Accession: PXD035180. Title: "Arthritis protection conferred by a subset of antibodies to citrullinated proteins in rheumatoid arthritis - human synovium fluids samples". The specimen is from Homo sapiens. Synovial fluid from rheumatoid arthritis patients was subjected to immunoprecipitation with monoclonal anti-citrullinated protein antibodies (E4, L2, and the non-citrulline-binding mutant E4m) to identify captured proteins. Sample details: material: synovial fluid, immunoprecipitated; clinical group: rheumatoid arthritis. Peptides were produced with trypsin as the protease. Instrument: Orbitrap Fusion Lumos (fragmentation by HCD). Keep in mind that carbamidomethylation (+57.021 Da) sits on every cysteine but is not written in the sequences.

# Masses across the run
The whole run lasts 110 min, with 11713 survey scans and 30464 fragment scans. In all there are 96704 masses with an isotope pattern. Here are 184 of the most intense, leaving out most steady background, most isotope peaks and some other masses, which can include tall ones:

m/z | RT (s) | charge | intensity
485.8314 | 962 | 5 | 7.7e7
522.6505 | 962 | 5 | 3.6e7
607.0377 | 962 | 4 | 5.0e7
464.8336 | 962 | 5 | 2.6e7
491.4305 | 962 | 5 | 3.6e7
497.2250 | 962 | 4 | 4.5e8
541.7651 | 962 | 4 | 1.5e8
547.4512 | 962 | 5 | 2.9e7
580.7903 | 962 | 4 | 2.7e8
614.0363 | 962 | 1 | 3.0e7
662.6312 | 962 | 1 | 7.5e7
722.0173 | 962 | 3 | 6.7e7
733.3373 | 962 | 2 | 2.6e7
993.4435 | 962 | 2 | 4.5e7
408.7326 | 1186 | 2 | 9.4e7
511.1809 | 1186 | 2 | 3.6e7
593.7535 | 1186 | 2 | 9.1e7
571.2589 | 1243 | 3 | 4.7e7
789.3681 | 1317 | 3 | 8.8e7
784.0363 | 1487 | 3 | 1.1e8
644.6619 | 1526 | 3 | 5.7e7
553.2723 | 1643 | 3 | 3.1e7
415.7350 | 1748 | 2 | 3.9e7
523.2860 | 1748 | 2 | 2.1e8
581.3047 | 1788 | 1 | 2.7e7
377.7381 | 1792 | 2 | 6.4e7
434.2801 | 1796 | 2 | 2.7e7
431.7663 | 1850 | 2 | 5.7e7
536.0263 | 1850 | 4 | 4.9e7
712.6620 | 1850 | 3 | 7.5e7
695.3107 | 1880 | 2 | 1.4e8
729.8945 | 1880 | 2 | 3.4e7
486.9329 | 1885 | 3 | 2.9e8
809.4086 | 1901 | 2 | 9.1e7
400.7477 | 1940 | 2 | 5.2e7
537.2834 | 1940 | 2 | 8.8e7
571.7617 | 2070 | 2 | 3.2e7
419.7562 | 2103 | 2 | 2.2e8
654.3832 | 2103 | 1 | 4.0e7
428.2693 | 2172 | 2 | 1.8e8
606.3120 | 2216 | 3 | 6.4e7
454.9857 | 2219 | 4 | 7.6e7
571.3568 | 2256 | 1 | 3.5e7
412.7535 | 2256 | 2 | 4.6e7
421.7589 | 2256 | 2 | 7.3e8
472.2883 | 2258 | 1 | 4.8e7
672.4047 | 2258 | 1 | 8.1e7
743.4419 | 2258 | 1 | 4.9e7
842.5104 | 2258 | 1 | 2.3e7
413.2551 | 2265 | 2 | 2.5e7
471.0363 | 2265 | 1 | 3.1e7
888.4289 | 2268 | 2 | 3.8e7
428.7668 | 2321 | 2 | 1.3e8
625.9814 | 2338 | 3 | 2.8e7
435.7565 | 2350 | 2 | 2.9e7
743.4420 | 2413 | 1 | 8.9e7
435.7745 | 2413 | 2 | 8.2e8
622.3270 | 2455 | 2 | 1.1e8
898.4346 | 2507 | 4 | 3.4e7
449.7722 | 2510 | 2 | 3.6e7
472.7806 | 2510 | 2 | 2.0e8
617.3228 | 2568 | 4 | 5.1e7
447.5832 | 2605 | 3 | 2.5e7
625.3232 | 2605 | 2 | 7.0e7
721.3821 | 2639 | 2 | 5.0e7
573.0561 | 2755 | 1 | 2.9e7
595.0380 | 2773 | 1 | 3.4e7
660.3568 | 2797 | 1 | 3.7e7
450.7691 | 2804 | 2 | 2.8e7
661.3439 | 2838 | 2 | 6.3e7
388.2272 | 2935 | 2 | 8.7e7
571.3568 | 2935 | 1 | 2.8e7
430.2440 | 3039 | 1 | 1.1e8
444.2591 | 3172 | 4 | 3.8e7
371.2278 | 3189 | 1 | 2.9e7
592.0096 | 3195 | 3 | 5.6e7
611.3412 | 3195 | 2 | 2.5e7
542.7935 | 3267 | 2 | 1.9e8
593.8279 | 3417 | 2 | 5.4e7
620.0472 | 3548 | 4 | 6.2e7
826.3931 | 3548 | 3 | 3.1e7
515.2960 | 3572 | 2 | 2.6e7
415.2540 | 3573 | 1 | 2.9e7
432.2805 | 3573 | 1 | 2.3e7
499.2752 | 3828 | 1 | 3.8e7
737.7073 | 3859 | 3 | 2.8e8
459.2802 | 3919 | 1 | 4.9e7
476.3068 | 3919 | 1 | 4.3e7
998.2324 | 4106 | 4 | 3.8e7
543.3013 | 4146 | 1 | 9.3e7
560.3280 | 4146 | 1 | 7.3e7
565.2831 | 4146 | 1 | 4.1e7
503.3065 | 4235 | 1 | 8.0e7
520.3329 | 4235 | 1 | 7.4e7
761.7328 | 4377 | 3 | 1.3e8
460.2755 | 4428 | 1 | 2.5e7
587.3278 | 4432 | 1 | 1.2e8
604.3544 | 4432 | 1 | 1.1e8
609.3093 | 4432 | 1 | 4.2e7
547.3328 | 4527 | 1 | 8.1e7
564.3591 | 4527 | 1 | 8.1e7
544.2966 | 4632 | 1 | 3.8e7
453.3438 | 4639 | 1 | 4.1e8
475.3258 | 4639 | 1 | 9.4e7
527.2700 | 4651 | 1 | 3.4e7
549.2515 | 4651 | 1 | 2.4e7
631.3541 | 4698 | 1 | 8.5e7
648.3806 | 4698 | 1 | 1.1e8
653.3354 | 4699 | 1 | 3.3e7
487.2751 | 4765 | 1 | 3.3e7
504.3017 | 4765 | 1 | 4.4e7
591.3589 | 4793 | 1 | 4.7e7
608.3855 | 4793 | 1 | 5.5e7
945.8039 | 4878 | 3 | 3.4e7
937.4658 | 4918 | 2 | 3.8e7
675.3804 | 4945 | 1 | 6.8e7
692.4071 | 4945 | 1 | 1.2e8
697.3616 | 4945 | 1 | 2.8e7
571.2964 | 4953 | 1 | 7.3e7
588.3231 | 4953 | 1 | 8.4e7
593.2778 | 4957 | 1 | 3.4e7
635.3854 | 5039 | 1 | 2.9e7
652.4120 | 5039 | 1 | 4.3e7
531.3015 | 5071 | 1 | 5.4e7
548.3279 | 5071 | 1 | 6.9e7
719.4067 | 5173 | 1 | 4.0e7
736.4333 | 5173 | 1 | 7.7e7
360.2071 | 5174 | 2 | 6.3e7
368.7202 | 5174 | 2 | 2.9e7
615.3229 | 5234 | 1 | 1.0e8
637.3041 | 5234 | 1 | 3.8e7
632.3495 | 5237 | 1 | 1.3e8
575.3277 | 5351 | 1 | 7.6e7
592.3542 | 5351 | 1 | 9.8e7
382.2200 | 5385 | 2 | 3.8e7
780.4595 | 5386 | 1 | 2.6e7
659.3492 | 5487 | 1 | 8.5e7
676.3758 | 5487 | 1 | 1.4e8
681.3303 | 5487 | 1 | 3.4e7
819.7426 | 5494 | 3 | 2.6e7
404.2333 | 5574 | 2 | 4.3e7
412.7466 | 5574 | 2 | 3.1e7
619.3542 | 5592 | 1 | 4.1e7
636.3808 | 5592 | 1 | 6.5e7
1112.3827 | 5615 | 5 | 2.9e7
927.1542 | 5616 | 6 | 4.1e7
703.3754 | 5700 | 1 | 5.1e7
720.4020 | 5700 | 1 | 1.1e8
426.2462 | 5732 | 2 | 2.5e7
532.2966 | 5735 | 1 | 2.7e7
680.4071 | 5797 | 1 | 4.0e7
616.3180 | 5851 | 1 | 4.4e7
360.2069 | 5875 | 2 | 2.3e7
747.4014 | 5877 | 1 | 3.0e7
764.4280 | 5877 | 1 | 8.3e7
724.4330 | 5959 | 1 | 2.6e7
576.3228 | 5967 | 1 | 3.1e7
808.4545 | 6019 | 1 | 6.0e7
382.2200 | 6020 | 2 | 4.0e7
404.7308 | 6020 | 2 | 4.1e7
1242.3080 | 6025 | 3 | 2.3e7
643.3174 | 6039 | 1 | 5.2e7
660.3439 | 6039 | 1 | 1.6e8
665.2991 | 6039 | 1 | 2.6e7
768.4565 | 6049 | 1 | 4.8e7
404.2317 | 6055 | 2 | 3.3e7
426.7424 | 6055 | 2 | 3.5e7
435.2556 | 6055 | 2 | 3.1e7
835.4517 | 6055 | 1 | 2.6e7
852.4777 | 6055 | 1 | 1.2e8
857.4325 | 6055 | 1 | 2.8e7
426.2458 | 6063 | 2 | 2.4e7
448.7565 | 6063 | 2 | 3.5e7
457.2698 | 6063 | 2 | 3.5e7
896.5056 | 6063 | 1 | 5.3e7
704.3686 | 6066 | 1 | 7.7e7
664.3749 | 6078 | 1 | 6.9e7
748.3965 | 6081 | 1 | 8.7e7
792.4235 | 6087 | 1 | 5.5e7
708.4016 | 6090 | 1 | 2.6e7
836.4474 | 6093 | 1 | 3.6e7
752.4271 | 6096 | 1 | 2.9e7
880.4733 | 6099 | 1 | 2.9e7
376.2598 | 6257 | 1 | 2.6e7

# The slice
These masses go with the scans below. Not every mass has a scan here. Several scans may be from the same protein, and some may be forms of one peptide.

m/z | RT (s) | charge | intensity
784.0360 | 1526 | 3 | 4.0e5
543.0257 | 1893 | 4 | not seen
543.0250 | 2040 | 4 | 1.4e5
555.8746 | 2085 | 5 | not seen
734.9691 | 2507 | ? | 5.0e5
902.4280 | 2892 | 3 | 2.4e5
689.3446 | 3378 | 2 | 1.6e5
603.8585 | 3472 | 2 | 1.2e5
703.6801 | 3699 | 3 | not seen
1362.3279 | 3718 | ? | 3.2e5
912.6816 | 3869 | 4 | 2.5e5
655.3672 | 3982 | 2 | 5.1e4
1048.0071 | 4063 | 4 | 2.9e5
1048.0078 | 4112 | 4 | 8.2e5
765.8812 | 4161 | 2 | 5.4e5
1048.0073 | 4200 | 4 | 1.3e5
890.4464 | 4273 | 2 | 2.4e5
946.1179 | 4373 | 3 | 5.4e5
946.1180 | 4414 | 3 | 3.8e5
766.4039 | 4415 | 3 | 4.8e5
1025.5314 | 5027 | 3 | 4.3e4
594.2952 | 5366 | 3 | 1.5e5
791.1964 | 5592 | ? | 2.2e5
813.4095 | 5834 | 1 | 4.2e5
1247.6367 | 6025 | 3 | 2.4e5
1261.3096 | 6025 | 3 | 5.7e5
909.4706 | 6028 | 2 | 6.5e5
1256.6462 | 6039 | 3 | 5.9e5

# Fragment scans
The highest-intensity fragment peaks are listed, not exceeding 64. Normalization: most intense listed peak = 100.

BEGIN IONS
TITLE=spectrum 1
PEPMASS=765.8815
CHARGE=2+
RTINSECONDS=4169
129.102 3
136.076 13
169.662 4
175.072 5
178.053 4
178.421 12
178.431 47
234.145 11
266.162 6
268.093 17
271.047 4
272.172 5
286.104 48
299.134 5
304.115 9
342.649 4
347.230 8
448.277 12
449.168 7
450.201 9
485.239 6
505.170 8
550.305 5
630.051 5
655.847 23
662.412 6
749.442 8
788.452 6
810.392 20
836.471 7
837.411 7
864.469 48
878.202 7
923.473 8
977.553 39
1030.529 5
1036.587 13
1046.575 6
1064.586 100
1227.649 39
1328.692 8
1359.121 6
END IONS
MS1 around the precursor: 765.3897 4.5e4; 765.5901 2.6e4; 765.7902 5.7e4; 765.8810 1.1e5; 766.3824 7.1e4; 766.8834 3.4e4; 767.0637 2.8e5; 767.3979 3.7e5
Peaks accounted for: 234.145 y2 +SK, 347.230 y3 +L, 448.277 y4 +T, 662.412 y6 +TL, 749.442 y7 +S, 864.469 y8 +S[Formyl], 977.553 y9 +L, 1064.586 y10 +S, 1227.649 y11 +Y, 1328.692 y12 +T, 304.115 b3 +DST, 129.102 y1-H2O, 1046.575 y10-H2O, 655.847 y12-H2O 2+, 286.104 b3-H2O, 449.168 b4-H2O, 175.072 a2, 136.076 Y immonium
Likeliest peptide: DSTYSLS[Formyl]STLTLSK - probable, 85%; alternatively something unlisted - outside chance, 15%
From: Immunoglobulin kappa light chain (P0DOX7) (or a close relative)

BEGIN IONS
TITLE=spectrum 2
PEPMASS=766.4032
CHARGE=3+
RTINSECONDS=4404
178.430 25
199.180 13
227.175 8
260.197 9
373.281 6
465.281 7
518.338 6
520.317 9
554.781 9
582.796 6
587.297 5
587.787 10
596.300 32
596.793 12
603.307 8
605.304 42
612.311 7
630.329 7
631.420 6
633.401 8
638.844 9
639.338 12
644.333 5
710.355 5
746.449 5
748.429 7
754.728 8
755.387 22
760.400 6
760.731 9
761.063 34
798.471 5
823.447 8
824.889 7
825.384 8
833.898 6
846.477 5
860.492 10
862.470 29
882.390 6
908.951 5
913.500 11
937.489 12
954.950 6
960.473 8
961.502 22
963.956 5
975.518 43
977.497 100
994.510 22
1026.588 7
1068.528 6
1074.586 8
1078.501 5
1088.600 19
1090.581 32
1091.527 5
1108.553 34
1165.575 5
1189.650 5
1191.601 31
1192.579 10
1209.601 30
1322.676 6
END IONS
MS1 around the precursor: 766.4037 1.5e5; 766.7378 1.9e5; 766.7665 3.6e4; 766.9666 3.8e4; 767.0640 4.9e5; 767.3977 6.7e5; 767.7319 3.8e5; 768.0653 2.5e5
Peaks accounted for: no assignments
Likeliest peptide: no reliable match

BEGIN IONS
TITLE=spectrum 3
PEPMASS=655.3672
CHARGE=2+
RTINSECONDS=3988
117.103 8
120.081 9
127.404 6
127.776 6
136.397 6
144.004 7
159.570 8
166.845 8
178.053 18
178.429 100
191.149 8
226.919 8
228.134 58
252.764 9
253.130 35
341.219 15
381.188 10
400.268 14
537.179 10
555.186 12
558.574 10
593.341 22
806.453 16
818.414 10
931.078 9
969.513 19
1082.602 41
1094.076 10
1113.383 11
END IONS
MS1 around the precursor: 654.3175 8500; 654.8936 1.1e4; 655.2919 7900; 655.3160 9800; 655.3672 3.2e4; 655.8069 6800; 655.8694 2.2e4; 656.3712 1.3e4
Peaks accounted for: 253.130 y2 +PH, 381.188 y3 +Q, 593.341 y5 +VL, 806.453 y7 +NV, 969.513 y8 +Y, 1082.602 y9 +L, 228.134 b2 +VQ, 341.219 b3 +L
Likeliest peptide: VQLYNVVLQPH - secure, 99%
From: Bactericidal permeability-increasing protein (BPI, P17213)

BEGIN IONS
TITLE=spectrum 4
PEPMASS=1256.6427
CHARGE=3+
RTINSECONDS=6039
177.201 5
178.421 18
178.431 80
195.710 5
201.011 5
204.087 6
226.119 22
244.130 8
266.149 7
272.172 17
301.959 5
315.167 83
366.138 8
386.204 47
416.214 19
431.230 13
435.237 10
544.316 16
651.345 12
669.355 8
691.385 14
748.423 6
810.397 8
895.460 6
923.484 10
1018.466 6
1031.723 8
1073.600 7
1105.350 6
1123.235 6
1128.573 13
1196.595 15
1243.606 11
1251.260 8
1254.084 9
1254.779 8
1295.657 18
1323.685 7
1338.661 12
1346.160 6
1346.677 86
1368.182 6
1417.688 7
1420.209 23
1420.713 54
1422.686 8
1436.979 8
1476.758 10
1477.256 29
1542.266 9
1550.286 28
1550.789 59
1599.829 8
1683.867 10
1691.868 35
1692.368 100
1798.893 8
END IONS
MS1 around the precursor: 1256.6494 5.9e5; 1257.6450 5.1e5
Peaks accounted for: 272.172 y2 +PR, 435.237 y3 +Y, 810.397 y6 +NNF, 923.484 y7 +L, 1196.595 y9 +CL, 1295.657 y10 +V, 1346.677 y24 2+, 1420.209 y25 2+ +F, 1476.758 y26 2+ +I, 1550.286 y27 2+ +F, 1599.829 y28 2+ +V, 1691.868 y30 2+ +PS, 244.130 b2 +[Carbamyl]-TV, 315.167 b3 +A, 386.204 b4 +A, 669.355 b7 +PSV, 226.119 b2-H2O, 651.345 b7-H2O, 431.230 internal PSVF, 544.316 internal PSVFI, 691.385 internal PSVFIF, 1420.713 y25 2+ 13C, 1477.256 y26 2+ 13C, 1550.789 y27 2+ 13C, 1692.368 y30 2+ 13C
Likeliest peptide: [Carbamyl]-TVAAPSVFIFPPSDEQLKSGTASVVCLLNNFYPR - uncertain, 40%; alternatively something unlisted - uncertain, 60%
From: Immunoglobulin kappa light chain (P0DOX7) (or a close relative), if the peptide is right

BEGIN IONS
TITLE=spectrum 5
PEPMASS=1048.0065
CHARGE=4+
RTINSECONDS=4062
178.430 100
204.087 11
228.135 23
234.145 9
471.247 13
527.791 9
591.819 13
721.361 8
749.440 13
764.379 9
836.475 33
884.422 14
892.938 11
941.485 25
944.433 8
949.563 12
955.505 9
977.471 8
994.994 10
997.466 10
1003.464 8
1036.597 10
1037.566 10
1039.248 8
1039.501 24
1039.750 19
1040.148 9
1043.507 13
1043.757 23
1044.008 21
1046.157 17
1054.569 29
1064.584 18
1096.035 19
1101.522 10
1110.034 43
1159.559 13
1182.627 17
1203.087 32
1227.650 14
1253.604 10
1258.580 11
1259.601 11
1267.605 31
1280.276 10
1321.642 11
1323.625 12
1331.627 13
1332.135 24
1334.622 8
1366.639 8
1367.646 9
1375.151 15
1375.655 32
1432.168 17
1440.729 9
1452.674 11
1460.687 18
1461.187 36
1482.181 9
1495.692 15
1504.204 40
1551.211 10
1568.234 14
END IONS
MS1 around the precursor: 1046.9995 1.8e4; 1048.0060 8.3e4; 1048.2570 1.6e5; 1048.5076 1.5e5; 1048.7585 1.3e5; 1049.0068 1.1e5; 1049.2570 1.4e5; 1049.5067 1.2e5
Against scan 1, the neutral mass is about 2658.25 Da heavier. The peaks in common include that scan's y2, y7, y10 and y11.
Peaks accounted for: 234.145 y2 +SK, 749.440 y7, 836.475 y8 +S, 949.563 y9 +L, 1064.584 y10 +S[Formyl], 1227.650 y11 +Y, 994.994 y18 2+, 1110.034 y20 2+ +TE, 1159.559 y21 2+ +V, 1203.087 y22 2+ +S, 1267.605 y23 2+ +E, 1331.627 y24 2+ +Q, 1375.151 y25 2+ +S, 1432.168 y26 2+ +N, 1460.687 y27 2+ +G, 1504.204 y28 2+ +S, 1568.234 y29 2+ +Q, 228.135 b2 +VQ, 941.485 b8, 471.247 b8 2+, 1054.569 b9 +L, 527.791 b9 2+, 1182.627 b10 +Q, 591.819 b10 2+, 1440.729 b13 +SGN, 764.379 b14 2+ +S, 892.938 b16 2+ +QE, 1101.522 y20-NH3 2+, 1366.639 y25-NH3 2+, 1495.692 y28-NH3 2+, 884.422 b16-NH3 2+, 977.471 b18-NH3 2+, 1043.507 precursor-H2O 4+, 1043.757 precursor-NH3 4+, 1044.008 precursor-NH3 4+ 13C, 1332.135 y24 2+ 13C, 1375.655 y25 2+ 13C, 1461.187 y27 2+ 13C
Likeliest peptide: VQWKVDNALQSGNSQESVTEQDSKDSTYS[Formyl]LSSTLTLSK - favoured, 80%; alternatively something unlisted - outside chance, 20%
From: Immunoglobulin kappa light chain (P0DOX7) (or a close relative), if the peptide is right

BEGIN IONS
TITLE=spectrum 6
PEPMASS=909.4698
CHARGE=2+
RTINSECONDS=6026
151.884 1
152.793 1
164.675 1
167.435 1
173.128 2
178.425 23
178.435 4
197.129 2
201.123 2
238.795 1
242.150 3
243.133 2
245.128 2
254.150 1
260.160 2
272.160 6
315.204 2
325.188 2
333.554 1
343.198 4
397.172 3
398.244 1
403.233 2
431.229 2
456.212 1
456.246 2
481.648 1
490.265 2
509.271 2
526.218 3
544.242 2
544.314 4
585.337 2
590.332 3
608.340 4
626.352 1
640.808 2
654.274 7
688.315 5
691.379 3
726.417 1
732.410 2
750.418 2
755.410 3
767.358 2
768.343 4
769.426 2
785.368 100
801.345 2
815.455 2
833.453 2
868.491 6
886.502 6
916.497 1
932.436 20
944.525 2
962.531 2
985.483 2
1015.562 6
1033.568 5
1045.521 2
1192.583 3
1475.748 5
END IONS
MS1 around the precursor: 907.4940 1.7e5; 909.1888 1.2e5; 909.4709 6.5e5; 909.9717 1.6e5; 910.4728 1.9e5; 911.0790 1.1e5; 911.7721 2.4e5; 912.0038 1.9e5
Peaks accounted for: 260.160 y2 +QL, 688.315 y6, 785.368 y7 +P, 932.436 y8 +F, 1045.521 y9 +I, 1192.583 y10 +F, 1475.748 y13 +PSV, 201.123 b2 +TV, 272.160 b3 +A, 343.198 b4 +A, 626.352 b7 +PSV, 886.502 b9 +FI, 1033.568 b10 +F, 242.150 y2-H2O, 243.133 y2-NH3, 767.358 y7-H2O, 768.343 y7-NH3, 254.150 b3-H2O, 325.188 b4-H2O, 509.271 b6-H2O, 608.340 b7-H2O, 755.410 b8-H2O, 868.491 b9-H2O, 1015.562 b10-H2O, 173.128 a2, 315.204 a4, 245.128 internal FP, 397.172 internal PPSD, 431.229 internal PSVF, 526.218 internal PPSDE, 544.314 internal PSVFI, 654.274 internal PPSDEQ, 691.379 internal PSVFIF
Likeliest peptide: TVAAPSVFIFPPSDEQL - secure, 99%
From: Immunoglobulin kappa light chain (P0DOX7) (or a close relative)

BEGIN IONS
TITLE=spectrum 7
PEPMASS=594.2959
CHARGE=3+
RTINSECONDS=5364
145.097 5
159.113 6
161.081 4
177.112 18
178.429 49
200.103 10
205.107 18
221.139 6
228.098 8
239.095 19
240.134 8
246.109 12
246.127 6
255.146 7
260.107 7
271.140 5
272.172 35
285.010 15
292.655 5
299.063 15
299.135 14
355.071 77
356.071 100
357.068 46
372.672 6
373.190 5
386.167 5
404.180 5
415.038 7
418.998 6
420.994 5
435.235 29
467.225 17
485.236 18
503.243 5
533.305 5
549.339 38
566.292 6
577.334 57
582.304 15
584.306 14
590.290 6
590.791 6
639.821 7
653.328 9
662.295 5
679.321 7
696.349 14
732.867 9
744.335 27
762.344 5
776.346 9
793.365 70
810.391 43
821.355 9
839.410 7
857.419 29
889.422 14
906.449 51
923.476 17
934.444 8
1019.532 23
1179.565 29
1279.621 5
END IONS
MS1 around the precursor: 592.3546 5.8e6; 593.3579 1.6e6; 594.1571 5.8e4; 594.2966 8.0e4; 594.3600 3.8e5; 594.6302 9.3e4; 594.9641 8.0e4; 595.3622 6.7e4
Peaks accounted for: no assignments
Likeliest peptide: none found

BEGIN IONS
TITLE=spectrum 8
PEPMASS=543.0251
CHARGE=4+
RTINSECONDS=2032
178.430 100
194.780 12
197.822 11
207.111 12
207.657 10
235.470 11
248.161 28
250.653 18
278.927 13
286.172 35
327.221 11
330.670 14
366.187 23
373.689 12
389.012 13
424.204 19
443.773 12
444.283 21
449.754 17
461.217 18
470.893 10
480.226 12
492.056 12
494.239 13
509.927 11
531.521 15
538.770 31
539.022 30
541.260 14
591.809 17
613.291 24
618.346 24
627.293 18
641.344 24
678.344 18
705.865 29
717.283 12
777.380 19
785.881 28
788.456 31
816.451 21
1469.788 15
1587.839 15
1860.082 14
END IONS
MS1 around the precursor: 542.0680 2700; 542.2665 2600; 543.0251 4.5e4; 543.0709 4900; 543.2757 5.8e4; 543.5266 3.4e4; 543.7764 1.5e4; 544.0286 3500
Peaks accounted for: 248.161 y2 +TK, 444.283 y4 +PV, 618.346 y6 +SS, 788.456 y8 +GL, 591.809 y11 2+ +T[Formyl]HQ, 641.344 y12 2+ +V, 705.865 y13 2+ +E, 785.881 y14 2+ +C, 494.239 b8 2+, 627.293 b10 2+ +T[Formyl]H, 461.217 b11 3+ +Q, 480.226 b12 3+ +G, 449.754 y9-H2O 2+, 538.770 precursor-NH3 4+, 539.022 precursor-NH3 4+ 13C
Likeliest peptide: HKVYACEVT[Formyl]HQGLSSPVTK - favoured, 80%; alternatively something unlisted - outside chance, 20%
From: Immunoglobulin kappa light chain (P0DOX7) (or a close relative), if the peptide is right

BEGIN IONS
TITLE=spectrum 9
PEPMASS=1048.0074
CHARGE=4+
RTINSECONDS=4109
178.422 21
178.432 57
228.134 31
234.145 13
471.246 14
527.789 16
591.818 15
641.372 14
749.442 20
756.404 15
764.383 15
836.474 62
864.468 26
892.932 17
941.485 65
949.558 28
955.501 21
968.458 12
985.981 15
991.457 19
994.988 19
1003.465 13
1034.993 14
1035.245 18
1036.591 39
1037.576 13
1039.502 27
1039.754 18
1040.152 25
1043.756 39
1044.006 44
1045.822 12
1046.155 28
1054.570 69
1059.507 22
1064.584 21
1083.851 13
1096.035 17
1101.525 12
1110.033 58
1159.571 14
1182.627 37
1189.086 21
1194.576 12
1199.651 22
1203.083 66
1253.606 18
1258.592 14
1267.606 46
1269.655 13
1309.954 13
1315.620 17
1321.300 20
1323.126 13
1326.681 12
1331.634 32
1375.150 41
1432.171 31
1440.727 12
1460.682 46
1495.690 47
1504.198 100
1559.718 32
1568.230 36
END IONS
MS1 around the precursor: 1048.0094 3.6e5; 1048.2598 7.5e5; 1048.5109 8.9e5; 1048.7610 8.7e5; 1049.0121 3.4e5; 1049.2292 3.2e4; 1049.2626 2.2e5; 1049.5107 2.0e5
Peaks accounted for: 234.145 y2 +SK, 749.442 y7, 836.474 y8 +S, 949.558 y9 +L, 1036.591 y10 +S, 1199.651 y11 +Y, 994.988 y18 2+, 1059.507 y19 2+ +E, 1110.033 y20 2+ +T, 1159.571 y21 2+ +V, 1203.083 y22 2+ +S, 1267.606 y23 2+ +E, 1331.634 y24 2+ +Q, 1375.150 y25 2+ +S, 1432.171 y26 2+ +N, 1460.682 y27 2+ +G, 1504.198 y28 2+ +S, 1568.230 y29 2+ +Q, 1045.822 y29 3+, 1321.300 y36 3+, 228.134 b2 +VQ, 641.372 b5 +WKV, 756.404 b6 +D, 941.485 b8 +NA, 471.246 b8 2+, 1054.570 b9 +L, 527.789 b9 2+, 1182.627 b10 +Q, 591.818 b10 2+, 1269.655 b11 +S, 1326.681 b12 +G, 1440.727 b13 +N, 764.383 b14 2+ +S, 892.932 b16 2+ +QE, 985.981 b18 2+ +SV, 1495.690 b27 2+, 1101.525 y20-NH3 2+, 1194.576 y22-NH3 2+, 1258.592 y23-H2O 2+, 1323.126 y24-NH3 2+, 1559.718 y29-NH3 2+, 1043.756 precursor-NH3 4+, 1044.006 precursor-NH3 4+ 13C, 1046.155 y29 3+ 13C
Likeliest peptide: VQWKVDNALQSGNSQESVTEQDSKDS[Formyl]TYSLSSTLTLSK - outside chance, 35%; alternatively VQWKVDNALQSGNSQESVTEQDS[Formyl]KDSTYSLSSTLTLSK - outside chance, 35%; alternatively VQWKVDNALQSGNSQESVTEQDSKDST[Formyl]YSLSSTLTLSK - outside chance, 20%; alternatively something unlisted - outside chance, 10%
From: Immunoglobulin kappa light chain (P0DOX7) (or a close relative)

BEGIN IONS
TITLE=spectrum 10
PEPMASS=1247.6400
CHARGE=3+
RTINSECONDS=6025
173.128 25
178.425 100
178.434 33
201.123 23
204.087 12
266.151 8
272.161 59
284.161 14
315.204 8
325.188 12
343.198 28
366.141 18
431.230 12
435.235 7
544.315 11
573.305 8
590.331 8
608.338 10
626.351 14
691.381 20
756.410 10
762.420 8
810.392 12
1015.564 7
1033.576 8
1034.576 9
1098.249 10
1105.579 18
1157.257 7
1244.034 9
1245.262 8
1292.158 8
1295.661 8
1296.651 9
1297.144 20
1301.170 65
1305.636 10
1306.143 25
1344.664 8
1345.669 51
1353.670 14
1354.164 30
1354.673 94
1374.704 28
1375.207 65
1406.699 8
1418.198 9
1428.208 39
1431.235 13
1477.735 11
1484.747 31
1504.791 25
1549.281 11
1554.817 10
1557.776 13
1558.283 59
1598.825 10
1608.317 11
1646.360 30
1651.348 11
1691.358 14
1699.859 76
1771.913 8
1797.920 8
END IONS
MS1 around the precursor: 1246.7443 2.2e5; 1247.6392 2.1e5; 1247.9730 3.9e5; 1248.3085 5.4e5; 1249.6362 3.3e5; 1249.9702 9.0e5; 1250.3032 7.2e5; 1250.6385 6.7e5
Peaks accounted for: 435.235 y3 +YPR, 810.392 y6 +NNF, 1295.661 y10, 1306.143 y23 2+, 1354.673 y24 2+ +P, 1428.208 y25 2+ +F, 1484.747 y26 2+ +I, 1558.283 y27 2+ +F, 1651.348 y29 2+ +SV, 1699.859 y30 2+ +P, 1157.257 y31 3+ +A, 201.123 b2 +TV, 272.161 b3 +A, 343.198 b4 +A, 626.351 b7 +PSV, 1033.576 b10 +FIF, 1297.144 y23-H2O 2+, 1345.669 y24-H2O 2+, 1549.281 y27-H2O 2+, 1598.825 y28-H2O 2+, 1691.358 y30-NH3 2+, 325.188 b4-H2O, 608.338 b7-H2O, 1015.564 b10-H2O, 1344.664 b26-NH3 2+, 173.128 a2, 315.204 a4, 266.151 internal PSV-H2O, 284.161 internal PSV, 431.230 internal PSVF, 544.315 internal PSVFI, 691.381 internal PSVFIF, 1034.576 b10 13C
Likeliest peptide: TVAAPSVFIFPP[Oxidation]SDEQLKSGTASVVCLLNNFYPR - outside chance, 35%; alternatively something unlisted - favoured, 65%
From: Immunoglobulin kappa light chain (P0DOX7) (or a close relative), if the peptide is right

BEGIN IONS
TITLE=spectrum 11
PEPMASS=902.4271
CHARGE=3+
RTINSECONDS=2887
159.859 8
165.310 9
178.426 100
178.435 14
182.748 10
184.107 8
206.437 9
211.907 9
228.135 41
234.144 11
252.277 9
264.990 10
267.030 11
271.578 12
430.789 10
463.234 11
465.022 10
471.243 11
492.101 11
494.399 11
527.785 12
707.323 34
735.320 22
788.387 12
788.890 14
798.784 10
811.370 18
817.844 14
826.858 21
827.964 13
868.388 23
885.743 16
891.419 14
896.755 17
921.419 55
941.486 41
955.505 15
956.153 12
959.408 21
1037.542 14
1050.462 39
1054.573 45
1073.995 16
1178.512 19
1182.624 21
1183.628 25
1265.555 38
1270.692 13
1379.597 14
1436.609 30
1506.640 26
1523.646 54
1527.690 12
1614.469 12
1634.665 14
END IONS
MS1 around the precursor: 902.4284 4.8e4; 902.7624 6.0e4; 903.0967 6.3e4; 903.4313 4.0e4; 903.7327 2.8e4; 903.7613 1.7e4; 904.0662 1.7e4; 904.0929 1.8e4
Peaks accounted for: 234.144 y2 +SK, 707.323 y6, 921.419 y8 +S[Formyl]V, 1050.462 y9 +E, 1178.512 y10 +Q, 1265.555 y11 +S, 1379.597 y12 +N, 1436.609 y13 +G, 1523.646 y14 +S, 228.135 b2 +VQ, 941.486 b8, 471.243 b8 2+, 1054.573 b9 +L, 527.785 b9 2+, 1182.624 b10 +Q, 788.387 y7-H2O, 1506.640 y14-NH3, 1634.665 y15-NH3, 817.844 y15-NH3 2+, 1037.542 b9-NH3, 896.755 precursor-NH3 3+, 1183.628 b10 13C
Likeliest peptide: VQWKVDNALQSGNSQES[Formyl]VTEQDSK - uncertain, 60%; alternatively VQWKVDNALQSGNSQESVT[Formyl]EQDSK - outside chance, 20%; alternatively something unlisted - outside chance, 20%
From: Immunoglobulin kappa light chain (P0DOX7) (or a close relative), if the peptide is right

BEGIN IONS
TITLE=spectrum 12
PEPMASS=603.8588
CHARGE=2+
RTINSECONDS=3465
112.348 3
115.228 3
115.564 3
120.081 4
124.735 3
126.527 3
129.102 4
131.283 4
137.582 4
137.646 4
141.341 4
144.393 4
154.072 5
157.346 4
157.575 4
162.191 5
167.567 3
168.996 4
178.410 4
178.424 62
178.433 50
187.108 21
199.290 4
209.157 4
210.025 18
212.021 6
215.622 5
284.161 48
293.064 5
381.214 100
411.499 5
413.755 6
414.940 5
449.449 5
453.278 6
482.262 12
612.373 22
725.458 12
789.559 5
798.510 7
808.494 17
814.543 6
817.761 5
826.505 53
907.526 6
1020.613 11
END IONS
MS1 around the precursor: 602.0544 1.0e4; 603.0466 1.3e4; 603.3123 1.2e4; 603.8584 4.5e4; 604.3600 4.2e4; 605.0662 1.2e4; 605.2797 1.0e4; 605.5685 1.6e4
Peaks accounted for: 187.108 y2 +PA, 284.161 y3 +P, 381.214 y4 +P, 482.262 y5 +T, 612.373 b6, 725.458 b7 +I, 826.505 b8 +T, 413.755 b8 2+, 1020.613 b10 +PP, 808.494 b8-H2O, 453.278 b9-H2O 2+, 798.510 a8
Likeliest peptide: GKLEAIITPPPA - probable, 90%
From: Core histone macro-H2A.1 (MACROH2A1, O75367)

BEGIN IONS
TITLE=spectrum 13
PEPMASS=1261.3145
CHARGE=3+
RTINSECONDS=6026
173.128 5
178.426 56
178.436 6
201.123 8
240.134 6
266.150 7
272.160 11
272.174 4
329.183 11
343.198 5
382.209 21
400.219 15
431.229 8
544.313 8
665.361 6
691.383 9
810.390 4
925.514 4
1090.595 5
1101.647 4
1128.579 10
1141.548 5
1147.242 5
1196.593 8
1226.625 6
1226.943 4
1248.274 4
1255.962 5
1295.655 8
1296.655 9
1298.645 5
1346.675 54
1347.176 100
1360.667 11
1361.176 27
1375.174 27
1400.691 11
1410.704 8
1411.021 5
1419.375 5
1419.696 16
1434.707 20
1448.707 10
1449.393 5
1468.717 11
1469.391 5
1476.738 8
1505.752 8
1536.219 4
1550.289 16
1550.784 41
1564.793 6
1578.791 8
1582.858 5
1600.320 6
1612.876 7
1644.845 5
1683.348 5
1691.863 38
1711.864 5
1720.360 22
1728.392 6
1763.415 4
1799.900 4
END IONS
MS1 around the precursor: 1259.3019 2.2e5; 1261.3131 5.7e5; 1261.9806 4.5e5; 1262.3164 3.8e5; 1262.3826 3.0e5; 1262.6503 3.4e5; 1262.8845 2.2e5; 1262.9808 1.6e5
Peaks accounted for: 272.174 y2 +PR, 810.390 y6, 1196.593 y9 +CLL, 1295.655 y10 +V, 1346.675 y24 2+, 1476.738 y26 2+ +IF, 1550.289 y27 2+ +F, 1691.863 y30 2+ +PSV, 329.183 b4, 400.219 b5 +A, 1090.595 b11, 1683.348 y30-NH3 2+, 240.134 b3-H2O, 382.209 b5-H2O, 665.361 b8-H2O, 925.514 b10-H2O, 272.160 internal TVA, 343.198 internal TVAA, 431.229 internal PSVF, 544.313 internal PSVFI, 691.383 internal PSVFIF, 1296.655 y10 13C, 1347.176 y24 2+ 13C, 1550.784 y27 2+ 13C
Likeliest peptide: GTVAAPSVFIFPPSDEQLKSGTASVVCLLNNFYPR - probable, 90%
From: Immunoglobulin kappa light chain (P0DOX7)

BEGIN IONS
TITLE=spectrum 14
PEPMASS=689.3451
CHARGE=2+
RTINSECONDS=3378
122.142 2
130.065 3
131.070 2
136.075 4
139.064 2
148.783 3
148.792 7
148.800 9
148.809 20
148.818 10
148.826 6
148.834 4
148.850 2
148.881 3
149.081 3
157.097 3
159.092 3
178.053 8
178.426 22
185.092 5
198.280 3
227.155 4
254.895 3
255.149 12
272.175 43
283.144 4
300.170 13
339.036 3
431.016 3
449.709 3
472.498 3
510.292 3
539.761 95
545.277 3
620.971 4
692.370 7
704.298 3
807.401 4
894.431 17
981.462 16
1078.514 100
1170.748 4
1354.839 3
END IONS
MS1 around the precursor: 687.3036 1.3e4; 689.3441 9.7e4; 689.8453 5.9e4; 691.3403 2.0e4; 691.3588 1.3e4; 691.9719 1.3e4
Peaks accounted for: 692.370 y6, 807.401 y7 +S[Formyl], 894.431 y8 +S, 981.462 y9 +S, 1078.514 y10 +P, 539.761 y10 2+, 300.170 b2 +WL, 272.175 a2, 157.097 internal PS-CO, 185.092 internal PS, 136.075 Y immonium, 159.092 W immonium
Likeliest peptide: WLPSSS[Formyl]PVTGYR - uncertain, 40%; alternatively something unlisted - uncertain, 60%
From: Fibronectin (FN1, P02751), if the peptide is right

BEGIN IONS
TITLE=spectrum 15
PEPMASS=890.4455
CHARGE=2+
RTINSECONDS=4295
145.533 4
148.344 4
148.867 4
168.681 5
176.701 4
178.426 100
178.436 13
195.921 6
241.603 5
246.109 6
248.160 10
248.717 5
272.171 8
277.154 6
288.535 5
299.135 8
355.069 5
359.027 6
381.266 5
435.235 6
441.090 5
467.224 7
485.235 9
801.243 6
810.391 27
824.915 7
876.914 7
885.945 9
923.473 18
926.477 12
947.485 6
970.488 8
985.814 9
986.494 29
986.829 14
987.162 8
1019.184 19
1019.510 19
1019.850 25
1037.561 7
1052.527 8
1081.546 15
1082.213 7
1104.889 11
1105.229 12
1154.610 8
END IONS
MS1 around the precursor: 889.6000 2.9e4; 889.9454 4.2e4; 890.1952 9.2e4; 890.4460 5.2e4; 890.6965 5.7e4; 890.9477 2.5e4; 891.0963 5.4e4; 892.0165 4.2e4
Peaks accounted for: 272.171 y2 +PR, 435.235 y3 +Y, 810.391 y6 +NNF, 923.473 y7 +L, 246.109 b3 +SGT, 485.235 b6 +AS[Dehydrated]V, 299.135 b4-H2O, 467.224 b6-H2O
Likeliest peptide: SGTAS[Dehydrated]VVCLLNNFYPR - outside chance, 35%; alternatively something unlisted - favoured, 65%
From: Immunoglobulin kappa light chain (P0DOX7) (or a close relative), if the peptide is right

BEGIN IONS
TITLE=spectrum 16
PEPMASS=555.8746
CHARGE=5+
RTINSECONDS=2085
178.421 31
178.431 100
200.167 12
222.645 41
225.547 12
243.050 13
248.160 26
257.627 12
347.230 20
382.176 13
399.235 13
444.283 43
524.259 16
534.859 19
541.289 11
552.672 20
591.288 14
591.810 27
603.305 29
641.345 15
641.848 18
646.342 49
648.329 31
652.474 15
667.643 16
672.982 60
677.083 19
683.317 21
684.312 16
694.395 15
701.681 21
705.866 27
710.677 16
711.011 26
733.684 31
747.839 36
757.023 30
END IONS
Peaks accounted for: 248.160 y2 +TK, 347.230 y3 +V, 444.283 y4 +P, 222.645 y4 2+, 646.342 y6 +S[Formyl]S, 541.289 y10 2+, 591.810 y11 2+ +T, 641.345 y12 2+ +V, 705.866 y13 2+ +E, 524.259 y14 3+ +C, 603.305 b10 2+, 683.317 b11 2+ +C, 747.839 b12 2+ +E, 672.982 b17 3+, 710.677 b18 3+ +L, 641.848 y12 2+ 13C, 711.011 b18 3+ 13C
Likeliest peptide: ADYEKHKVYACEVTHQGLS[Formyl]SPVTK - outside chance, 20%; alternatively ADYEKHKVYACEVTHQGLSS[Formyl]PVTK - outside chance, 20%; alternatively something unlisted - uncertain, 60%
From: Immunoglobulin kappa light chain (P0DOX7) (or a close relative), if the peptide is right

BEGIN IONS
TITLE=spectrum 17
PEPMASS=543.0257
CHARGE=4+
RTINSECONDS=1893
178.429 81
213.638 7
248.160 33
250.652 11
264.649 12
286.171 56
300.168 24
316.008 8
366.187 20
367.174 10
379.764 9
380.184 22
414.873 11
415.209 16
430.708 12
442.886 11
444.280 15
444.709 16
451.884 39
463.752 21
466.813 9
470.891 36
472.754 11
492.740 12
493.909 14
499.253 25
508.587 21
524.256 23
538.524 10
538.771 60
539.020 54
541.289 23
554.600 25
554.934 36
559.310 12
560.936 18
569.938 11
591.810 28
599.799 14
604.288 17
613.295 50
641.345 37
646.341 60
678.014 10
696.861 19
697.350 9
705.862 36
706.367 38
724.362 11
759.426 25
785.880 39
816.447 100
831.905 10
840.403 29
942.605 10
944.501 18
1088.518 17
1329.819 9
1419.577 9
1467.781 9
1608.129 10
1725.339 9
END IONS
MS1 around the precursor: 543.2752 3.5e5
Peaks accounted for: 248.160 y2 +TK, 444.280 y4 +PV, 559.310 y5 +S[Formyl], 646.341 y6 +S, 759.426 y7 +L, 816.447 y8 +G, 944.501 y9 +Q, 472.754 y9 2+, 541.289 y10 2+ +H, 591.810 y11 2+ +T, 641.345 y12 2+ +V, 705.862 y13 2+ +E, 785.880 y14 2+ +C, 524.256 y14 3+, 678.014 y18 3+, 264.649 b4 2+, 300.168 b5 2+ +A, 380.184 b6 2+ +C, 444.709 b7 2+ +E, 1088.518 b9 +VT, 613.295 b10 2+ +H, 451.884 b11 3+ +Q, 470.891 b12 3+ +G, 508.587 b13 3+ +L, 213.638 y4-H2O 2+, 463.752 y9-H2O 2+, 696.861 y13-H2O 2+, 697.350 y13-NH3 2+, 604.288 b10-H2O 2+, 538.524 precursor-H2O 4+, 538.771 precursor-NH3 4+, 367.174 internal THQ, 539.020 precursor-NH3 4+ 13C, 706.367 y13 2+ 13C
Likeliest peptide: HKVYACEVTHQGLSS[Formyl]PVTK - probable, 85%; alternatively something unlisted - outside chance, 15%
From: Immunoglobulin kappa light chain (P0DOX7) (or a close relative)

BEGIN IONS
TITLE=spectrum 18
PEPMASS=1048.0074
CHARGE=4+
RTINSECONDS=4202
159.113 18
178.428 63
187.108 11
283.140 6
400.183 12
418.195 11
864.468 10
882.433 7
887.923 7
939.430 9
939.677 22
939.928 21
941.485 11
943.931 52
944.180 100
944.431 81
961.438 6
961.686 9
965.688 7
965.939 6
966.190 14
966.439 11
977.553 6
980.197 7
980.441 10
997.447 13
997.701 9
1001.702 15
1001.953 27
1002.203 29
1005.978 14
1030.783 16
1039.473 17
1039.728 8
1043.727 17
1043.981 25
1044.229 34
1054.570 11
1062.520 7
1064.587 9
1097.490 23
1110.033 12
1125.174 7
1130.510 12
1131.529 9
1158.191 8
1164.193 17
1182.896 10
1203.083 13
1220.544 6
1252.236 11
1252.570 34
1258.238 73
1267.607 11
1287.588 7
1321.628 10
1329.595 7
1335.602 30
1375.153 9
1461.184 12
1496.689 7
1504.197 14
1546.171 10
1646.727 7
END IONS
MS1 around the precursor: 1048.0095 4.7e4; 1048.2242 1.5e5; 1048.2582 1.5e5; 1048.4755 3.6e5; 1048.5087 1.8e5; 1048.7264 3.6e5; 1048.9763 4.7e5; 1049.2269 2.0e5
Peaks accounted for: 864.468 y8, 977.553 y9 +L, 1064.587 y10 +S, 1110.033 y20 2+, 1203.083 y22 2+ +SV, 1267.607 y23 2+ +E, 1375.153 y25 2+ +SQ, 1504.197 y28 2+ +SGN, 941.485 b8, 1054.570 b9 +L, 1321.628 b24-NH3 2+
Likeliest peptide: VQWKVDNALQSGNSQESVTEQDSKDSTYSLSS[Formyl]TLTLSK - outside chance, 10%; alternatively VQWKVDNALQSGNSQESVTEQDSKDSTYSLS[Formyl]STLTLSK - outside chance, 10%; alternatively VQWKVDNALQSGNSQESVTEQDSKDSTYSLSSTLTLS[Formyl]K - outside chance, 10%; alternatively VQWKVDNALQSGNSQESVTEQDSKDSTYSLSST[Formyl]LTLSK - outside chance, 5%; alternatively something unlisted - favoured, 65%
From: Immunoglobulin kappa light chain (P0DOX7) (or a close relative), if the peptide is right

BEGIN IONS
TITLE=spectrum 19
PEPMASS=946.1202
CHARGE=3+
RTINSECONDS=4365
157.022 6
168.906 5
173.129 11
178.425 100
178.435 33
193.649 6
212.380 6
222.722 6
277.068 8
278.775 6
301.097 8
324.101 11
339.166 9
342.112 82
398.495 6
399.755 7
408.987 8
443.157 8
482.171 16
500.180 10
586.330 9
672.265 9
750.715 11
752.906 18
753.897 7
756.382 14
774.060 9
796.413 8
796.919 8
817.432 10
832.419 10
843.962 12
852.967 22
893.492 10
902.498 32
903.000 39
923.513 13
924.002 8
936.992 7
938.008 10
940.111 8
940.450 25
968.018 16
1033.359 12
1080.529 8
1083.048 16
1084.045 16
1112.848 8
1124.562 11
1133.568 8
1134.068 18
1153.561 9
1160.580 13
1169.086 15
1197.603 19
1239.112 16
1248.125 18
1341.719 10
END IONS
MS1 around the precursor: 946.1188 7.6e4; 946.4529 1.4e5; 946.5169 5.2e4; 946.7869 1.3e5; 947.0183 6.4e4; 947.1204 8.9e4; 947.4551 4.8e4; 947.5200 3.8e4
Peaks accounted for: 342.112 y2 +CY, 443.157 y3 +T, 500.180 y4 +G, 672.265 y6 +TA, 1033.359 y9 +MS[Formyl]D, 817.432 b8, 752.906 b14 2+, 796.413 b15 2+ +S, 852.967 b16 2+ +L, 902.498 b17 2+ +V, 968.018 b18 2+ +M, 1083.048 b20 2+ +S[Formyl]D, 1133.568 b21 2+ +T, 1169.086 b22 2+ +A, 1197.603 b23 2+ +G, 1248.125 b24 2+ +T, 324.101 y2-H2O, 482.171 y4-H2O, 843.962 b16-H2O 2+, 893.492 b17-H2O 2+, 1124.562 b21-H2O 2+, 1160.580 b22-NH3 2+, 1239.112 b24-H2O 2+, 173.129 a2, 940.111 precursor-H2O 3+, 940.450 precursor-NH3 3+, 796.919 b15 2+ 13C, 903.000 b17 2+ 13C, 1134.068 b21 2+ 13C
Likeliest peptide: TVDKSTGKPTLYNVSLVMS[Formyl]DTAGTCY - uncertain, 40%; alternatively something unlisted - uncertain, 60%
From: Immunoglobulin mu heavy chain (P0DOX6), if the peptide is right

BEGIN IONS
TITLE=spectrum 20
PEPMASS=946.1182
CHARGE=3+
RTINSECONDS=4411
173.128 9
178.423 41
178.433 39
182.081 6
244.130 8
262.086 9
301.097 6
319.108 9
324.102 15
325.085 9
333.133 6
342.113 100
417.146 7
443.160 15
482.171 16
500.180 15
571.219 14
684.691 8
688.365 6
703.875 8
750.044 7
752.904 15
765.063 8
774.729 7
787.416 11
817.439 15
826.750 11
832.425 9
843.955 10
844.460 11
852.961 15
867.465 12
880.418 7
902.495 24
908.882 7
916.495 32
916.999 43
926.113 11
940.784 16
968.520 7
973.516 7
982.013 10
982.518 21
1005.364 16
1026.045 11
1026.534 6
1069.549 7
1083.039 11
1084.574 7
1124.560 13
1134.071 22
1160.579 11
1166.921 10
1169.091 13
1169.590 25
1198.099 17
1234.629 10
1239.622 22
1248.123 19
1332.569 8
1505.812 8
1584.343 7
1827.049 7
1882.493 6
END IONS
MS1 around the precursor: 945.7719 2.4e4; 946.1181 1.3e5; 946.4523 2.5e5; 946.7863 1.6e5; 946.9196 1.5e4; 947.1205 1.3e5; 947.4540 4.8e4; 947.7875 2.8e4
Peaks accounted for: no assignments
Likeliest peptide: unassigned

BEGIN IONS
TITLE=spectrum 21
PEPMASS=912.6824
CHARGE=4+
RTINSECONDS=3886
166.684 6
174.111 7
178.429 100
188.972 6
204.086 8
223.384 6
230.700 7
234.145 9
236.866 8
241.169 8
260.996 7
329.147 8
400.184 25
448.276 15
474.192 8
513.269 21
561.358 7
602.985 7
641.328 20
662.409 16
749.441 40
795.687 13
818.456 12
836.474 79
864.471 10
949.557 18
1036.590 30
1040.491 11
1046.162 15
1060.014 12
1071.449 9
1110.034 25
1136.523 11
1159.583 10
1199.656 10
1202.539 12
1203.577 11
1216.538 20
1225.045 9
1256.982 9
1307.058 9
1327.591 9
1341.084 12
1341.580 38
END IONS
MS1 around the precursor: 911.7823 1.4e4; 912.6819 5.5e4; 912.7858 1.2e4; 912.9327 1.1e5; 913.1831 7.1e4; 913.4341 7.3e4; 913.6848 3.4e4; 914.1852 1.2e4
Peaks accounted for: 234.145 y2 +SK, 448.276 y4 +TL, 561.358 y5 +L, 662.409 y6 +T, 749.441 y7 +S, 836.474 y8 +S, 949.557 y9 +L, 1036.590 y10 +S, 1199.656 y11 +Y, 1110.034 y20 2+, 329.147 b3 +VDN, 400.184 b4 +A, 513.269 b5 +L, 641.328 b6 +Q, 1225.045 b23 2+, 818.456 y8-H2O, 1341.084 b25-H2O 2+, 1341.580 b25-NH3 2+
Likeliest peptide: VDNALQSGNSQESVTEQDSKDS[Formyl]TYSLSSTLTLSK - outside chance, 10%; alternatively VDNALQSGNSQESVTEQDS[Formyl]KDSTYSLSSTLTLSK - outside chance, 10%; alternatively VDNALQSGNSQESVTEQDSK[Formyl]DSTYSLSSTLTLSK - outside chance, 10%; alternatively VDNALQSGNSQESVTEQDSKDST[Formyl]YSLSSTLTLSK - outside chance, 5%; alternatively something unlisted - favoured, 65%
From: Immunoglobulin kappa light chain (P0DOX7) (or a close relative), if the peptide is right

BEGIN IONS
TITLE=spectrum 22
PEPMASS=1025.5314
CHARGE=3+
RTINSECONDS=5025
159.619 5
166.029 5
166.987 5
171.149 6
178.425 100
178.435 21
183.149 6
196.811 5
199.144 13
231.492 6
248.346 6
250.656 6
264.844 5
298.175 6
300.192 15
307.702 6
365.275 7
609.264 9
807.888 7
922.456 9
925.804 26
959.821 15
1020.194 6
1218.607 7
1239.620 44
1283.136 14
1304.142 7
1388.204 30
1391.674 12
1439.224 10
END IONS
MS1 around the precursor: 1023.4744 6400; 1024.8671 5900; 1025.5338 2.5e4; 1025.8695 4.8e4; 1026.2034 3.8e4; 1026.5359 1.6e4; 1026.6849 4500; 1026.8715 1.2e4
Peaks accounted for: 609.264 y4, 922.456 y7 +LTV, 1391.674 y12, 1239.620 y22 2+, 1283.136 y23 2+ +S, 1388.204 y25 2+ +PL, 925.804 y25 3+, 199.144 b2 +VV, 300.192 b3 +T, 171.149 a2, 298.175 internal VTP
Likeliest peptide: VVTPLSPPTNLHLEANPDTGVLTVSW[Dioxidation]ER - outside chance, 35%; alternatively something unlisted - favoured, 65%
From: Fibronectin (FN1, P02751), if the peptide is right

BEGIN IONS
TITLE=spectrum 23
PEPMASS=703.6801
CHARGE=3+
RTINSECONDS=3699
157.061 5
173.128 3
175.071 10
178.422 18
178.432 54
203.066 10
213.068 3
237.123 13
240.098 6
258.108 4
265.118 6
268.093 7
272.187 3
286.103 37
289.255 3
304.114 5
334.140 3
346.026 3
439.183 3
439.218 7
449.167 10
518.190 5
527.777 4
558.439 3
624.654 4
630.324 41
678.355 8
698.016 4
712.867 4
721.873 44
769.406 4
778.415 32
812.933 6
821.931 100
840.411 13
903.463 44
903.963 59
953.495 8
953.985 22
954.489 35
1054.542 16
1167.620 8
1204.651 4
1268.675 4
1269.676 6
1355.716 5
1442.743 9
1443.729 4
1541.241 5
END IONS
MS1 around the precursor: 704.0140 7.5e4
Peaks accounted for: 439.218 y3 +YEK, 840.411 y7, 953.495 y8 +L, 1054.542 y9 +T, 527.777 y9 2+, 1167.620 y10 +L, 1268.675 y11 +T, 1355.716 y12 +S, 678.355 y12 2+, 1442.743 y13 +S, 721.873 y13 2+, 778.415 y14 2+ +L, 821.931 y15 2+ +S, 903.463 y16 2+ +Y, 953.985 y17 2+ +T, 203.066 b2 +DS, 304.114 b3 +T, 712.867 y13-H2O 2+, 812.933 y15-H2O 2+, 286.103 b3-H2O, 449.167 b4-H2O, 175.071 a2, 237.123 internal TY-CO, 265.118 internal TY, 439.183 internal STYS, 903.963 y16 2+ 13C, 954.489 y17 2+ 13C, 1269.676 y11 13C
Likeliest peptide: DSTYSLSSTLTLSKADYEK - secure, 99%
From: Immunoglobulin kappa light chain (P0DOX7) (or a close relative)

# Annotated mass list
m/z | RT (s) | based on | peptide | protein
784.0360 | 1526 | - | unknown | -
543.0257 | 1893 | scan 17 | HKVYACEVTHQGLSS[Formyl]PVTK | Immunoglobulin kappa light chain (P0DOX7) (or a close relative)
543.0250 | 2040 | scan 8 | HKVYACEVT[Formyl]HQGLSSPVTK (uncertain) | Immunoglobulin kappa light chain (P0DOX7) (or a close relative), if the peptide is right
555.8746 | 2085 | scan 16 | ADYEKHKVYACEVTHQGLS[Formyl]SPVTK (only a guess) | Immunoglobulin kappa light chain (P0DOX7) (or a close relative), if the peptide is right
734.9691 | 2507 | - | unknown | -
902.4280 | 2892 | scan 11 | VQWKVDNALQSGNSQES[Formyl]VTEQDSK (uncertain) | Immunoglobulin kappa light chain (P0DOX7) (or a close relative), if the peptide is right
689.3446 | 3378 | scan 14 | WLPSSS[Formyl]PVTGYR (only a guess) | FN1, if the peptide is right
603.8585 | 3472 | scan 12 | GKLEAIITPPPA | MACROH2A1
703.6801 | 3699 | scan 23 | DSTYSLSSTLTLSKADYEK | Immunoglobulin kappa light chain (P0DOX7) (or a close relative)
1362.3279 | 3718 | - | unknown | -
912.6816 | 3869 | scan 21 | VDNALQSGNSQESVTEQDSKDS[Formyl]TYSLSSTLTLSK (only a guess) | Immunoglobulin kappa light chain (P0DOX7) (or a close relative), if the peptide is right
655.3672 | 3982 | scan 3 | VQLYNVVLQPH | BPI
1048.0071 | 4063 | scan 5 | VQWKVDNALQSGNSQESVTEQDSKDSTYS[Formyl]LSSTLTLSK (uncertain) | Immunoglobulin kappa light chain (P0DOX7) (or a close relative), if the peptide is right
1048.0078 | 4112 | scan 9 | VQWKVDNALQSGNSQESVTEQDSKDS[Formyl]TYSLSSTLTLSK (site uncertain) | Immunoglobulin kappa light chain (P0DOX7) (or a close relative)
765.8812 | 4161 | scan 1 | DSTYSLS[Formyl]STLTLSK | Immunoglobulin kappa light chain (P0DOX7) (or a close relative)
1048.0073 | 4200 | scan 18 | VQWKVDNALQSGNSQESVTEQDSKDSTYSLSS[Formyl]TLTLSK (only a guess) | Immunoglobulin kappa light chain (P0DOX7) (or a close relative), if the peptide is right
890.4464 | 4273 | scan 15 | SGTAS[Dehydrated]VVCLLNNFYPR (only a guess) | Immunoglobulin kappa light chain (P0DOX7) (or a close relative), if the peptide is right
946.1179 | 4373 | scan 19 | TVDKSTGKPTLYNVSLVMS[Formyl]DTAGTCY (only a guess) | Immunoglobulin mu heavy chain (P0DOX6), if the peptide is right
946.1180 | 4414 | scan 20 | unknown | -
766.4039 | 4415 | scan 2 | unknown | -
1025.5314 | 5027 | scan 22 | VVTPLSPPTNLHLEANPDTGVLTVSW[Dioxidation]ER (only a guess) | FN1, if the peptide is right
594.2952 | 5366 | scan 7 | unknown | -
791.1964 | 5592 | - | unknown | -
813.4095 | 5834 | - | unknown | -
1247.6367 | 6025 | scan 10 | TVAAPSVFIFPP[Oxidation]SDEQLKSGTASVVCLLNNFYPR (only a guess) | Immunoglobulin kappa light chain (P0DOX7) (or a close relative), if the peptide is right
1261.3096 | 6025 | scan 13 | GTVAAPSVFIFPPSDEQLKSGTASVVCLLNNFYPR | Immunoglobulin kappa light chain (P0DOX7)
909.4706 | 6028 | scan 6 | TVAAPSVFIFPPSDEQL | Immunoglobulin kappa light chain (P0DOX7) (or a close relative)
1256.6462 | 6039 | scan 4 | [Carbamyl]-TVAAPSVFIFPPSDEQLKSGTASVVCLLNNFYPR (only a guess) | Immunoglobulin kappa light chain (P0DOX7) (or a close relative), if the peptide is right

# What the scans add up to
- Scans 1, 6, 9, 13, 17 and 23: 6 peptides of Immunoglobulin kappa light chain (P0DOX7). These scans cover residues 108-142 and 146-207 of its 214 residues. 5 of the peptides could also come from a close relative. Scans 4, 5, 8, 10, 11, 15, 16, 18 and 21 may belong here too.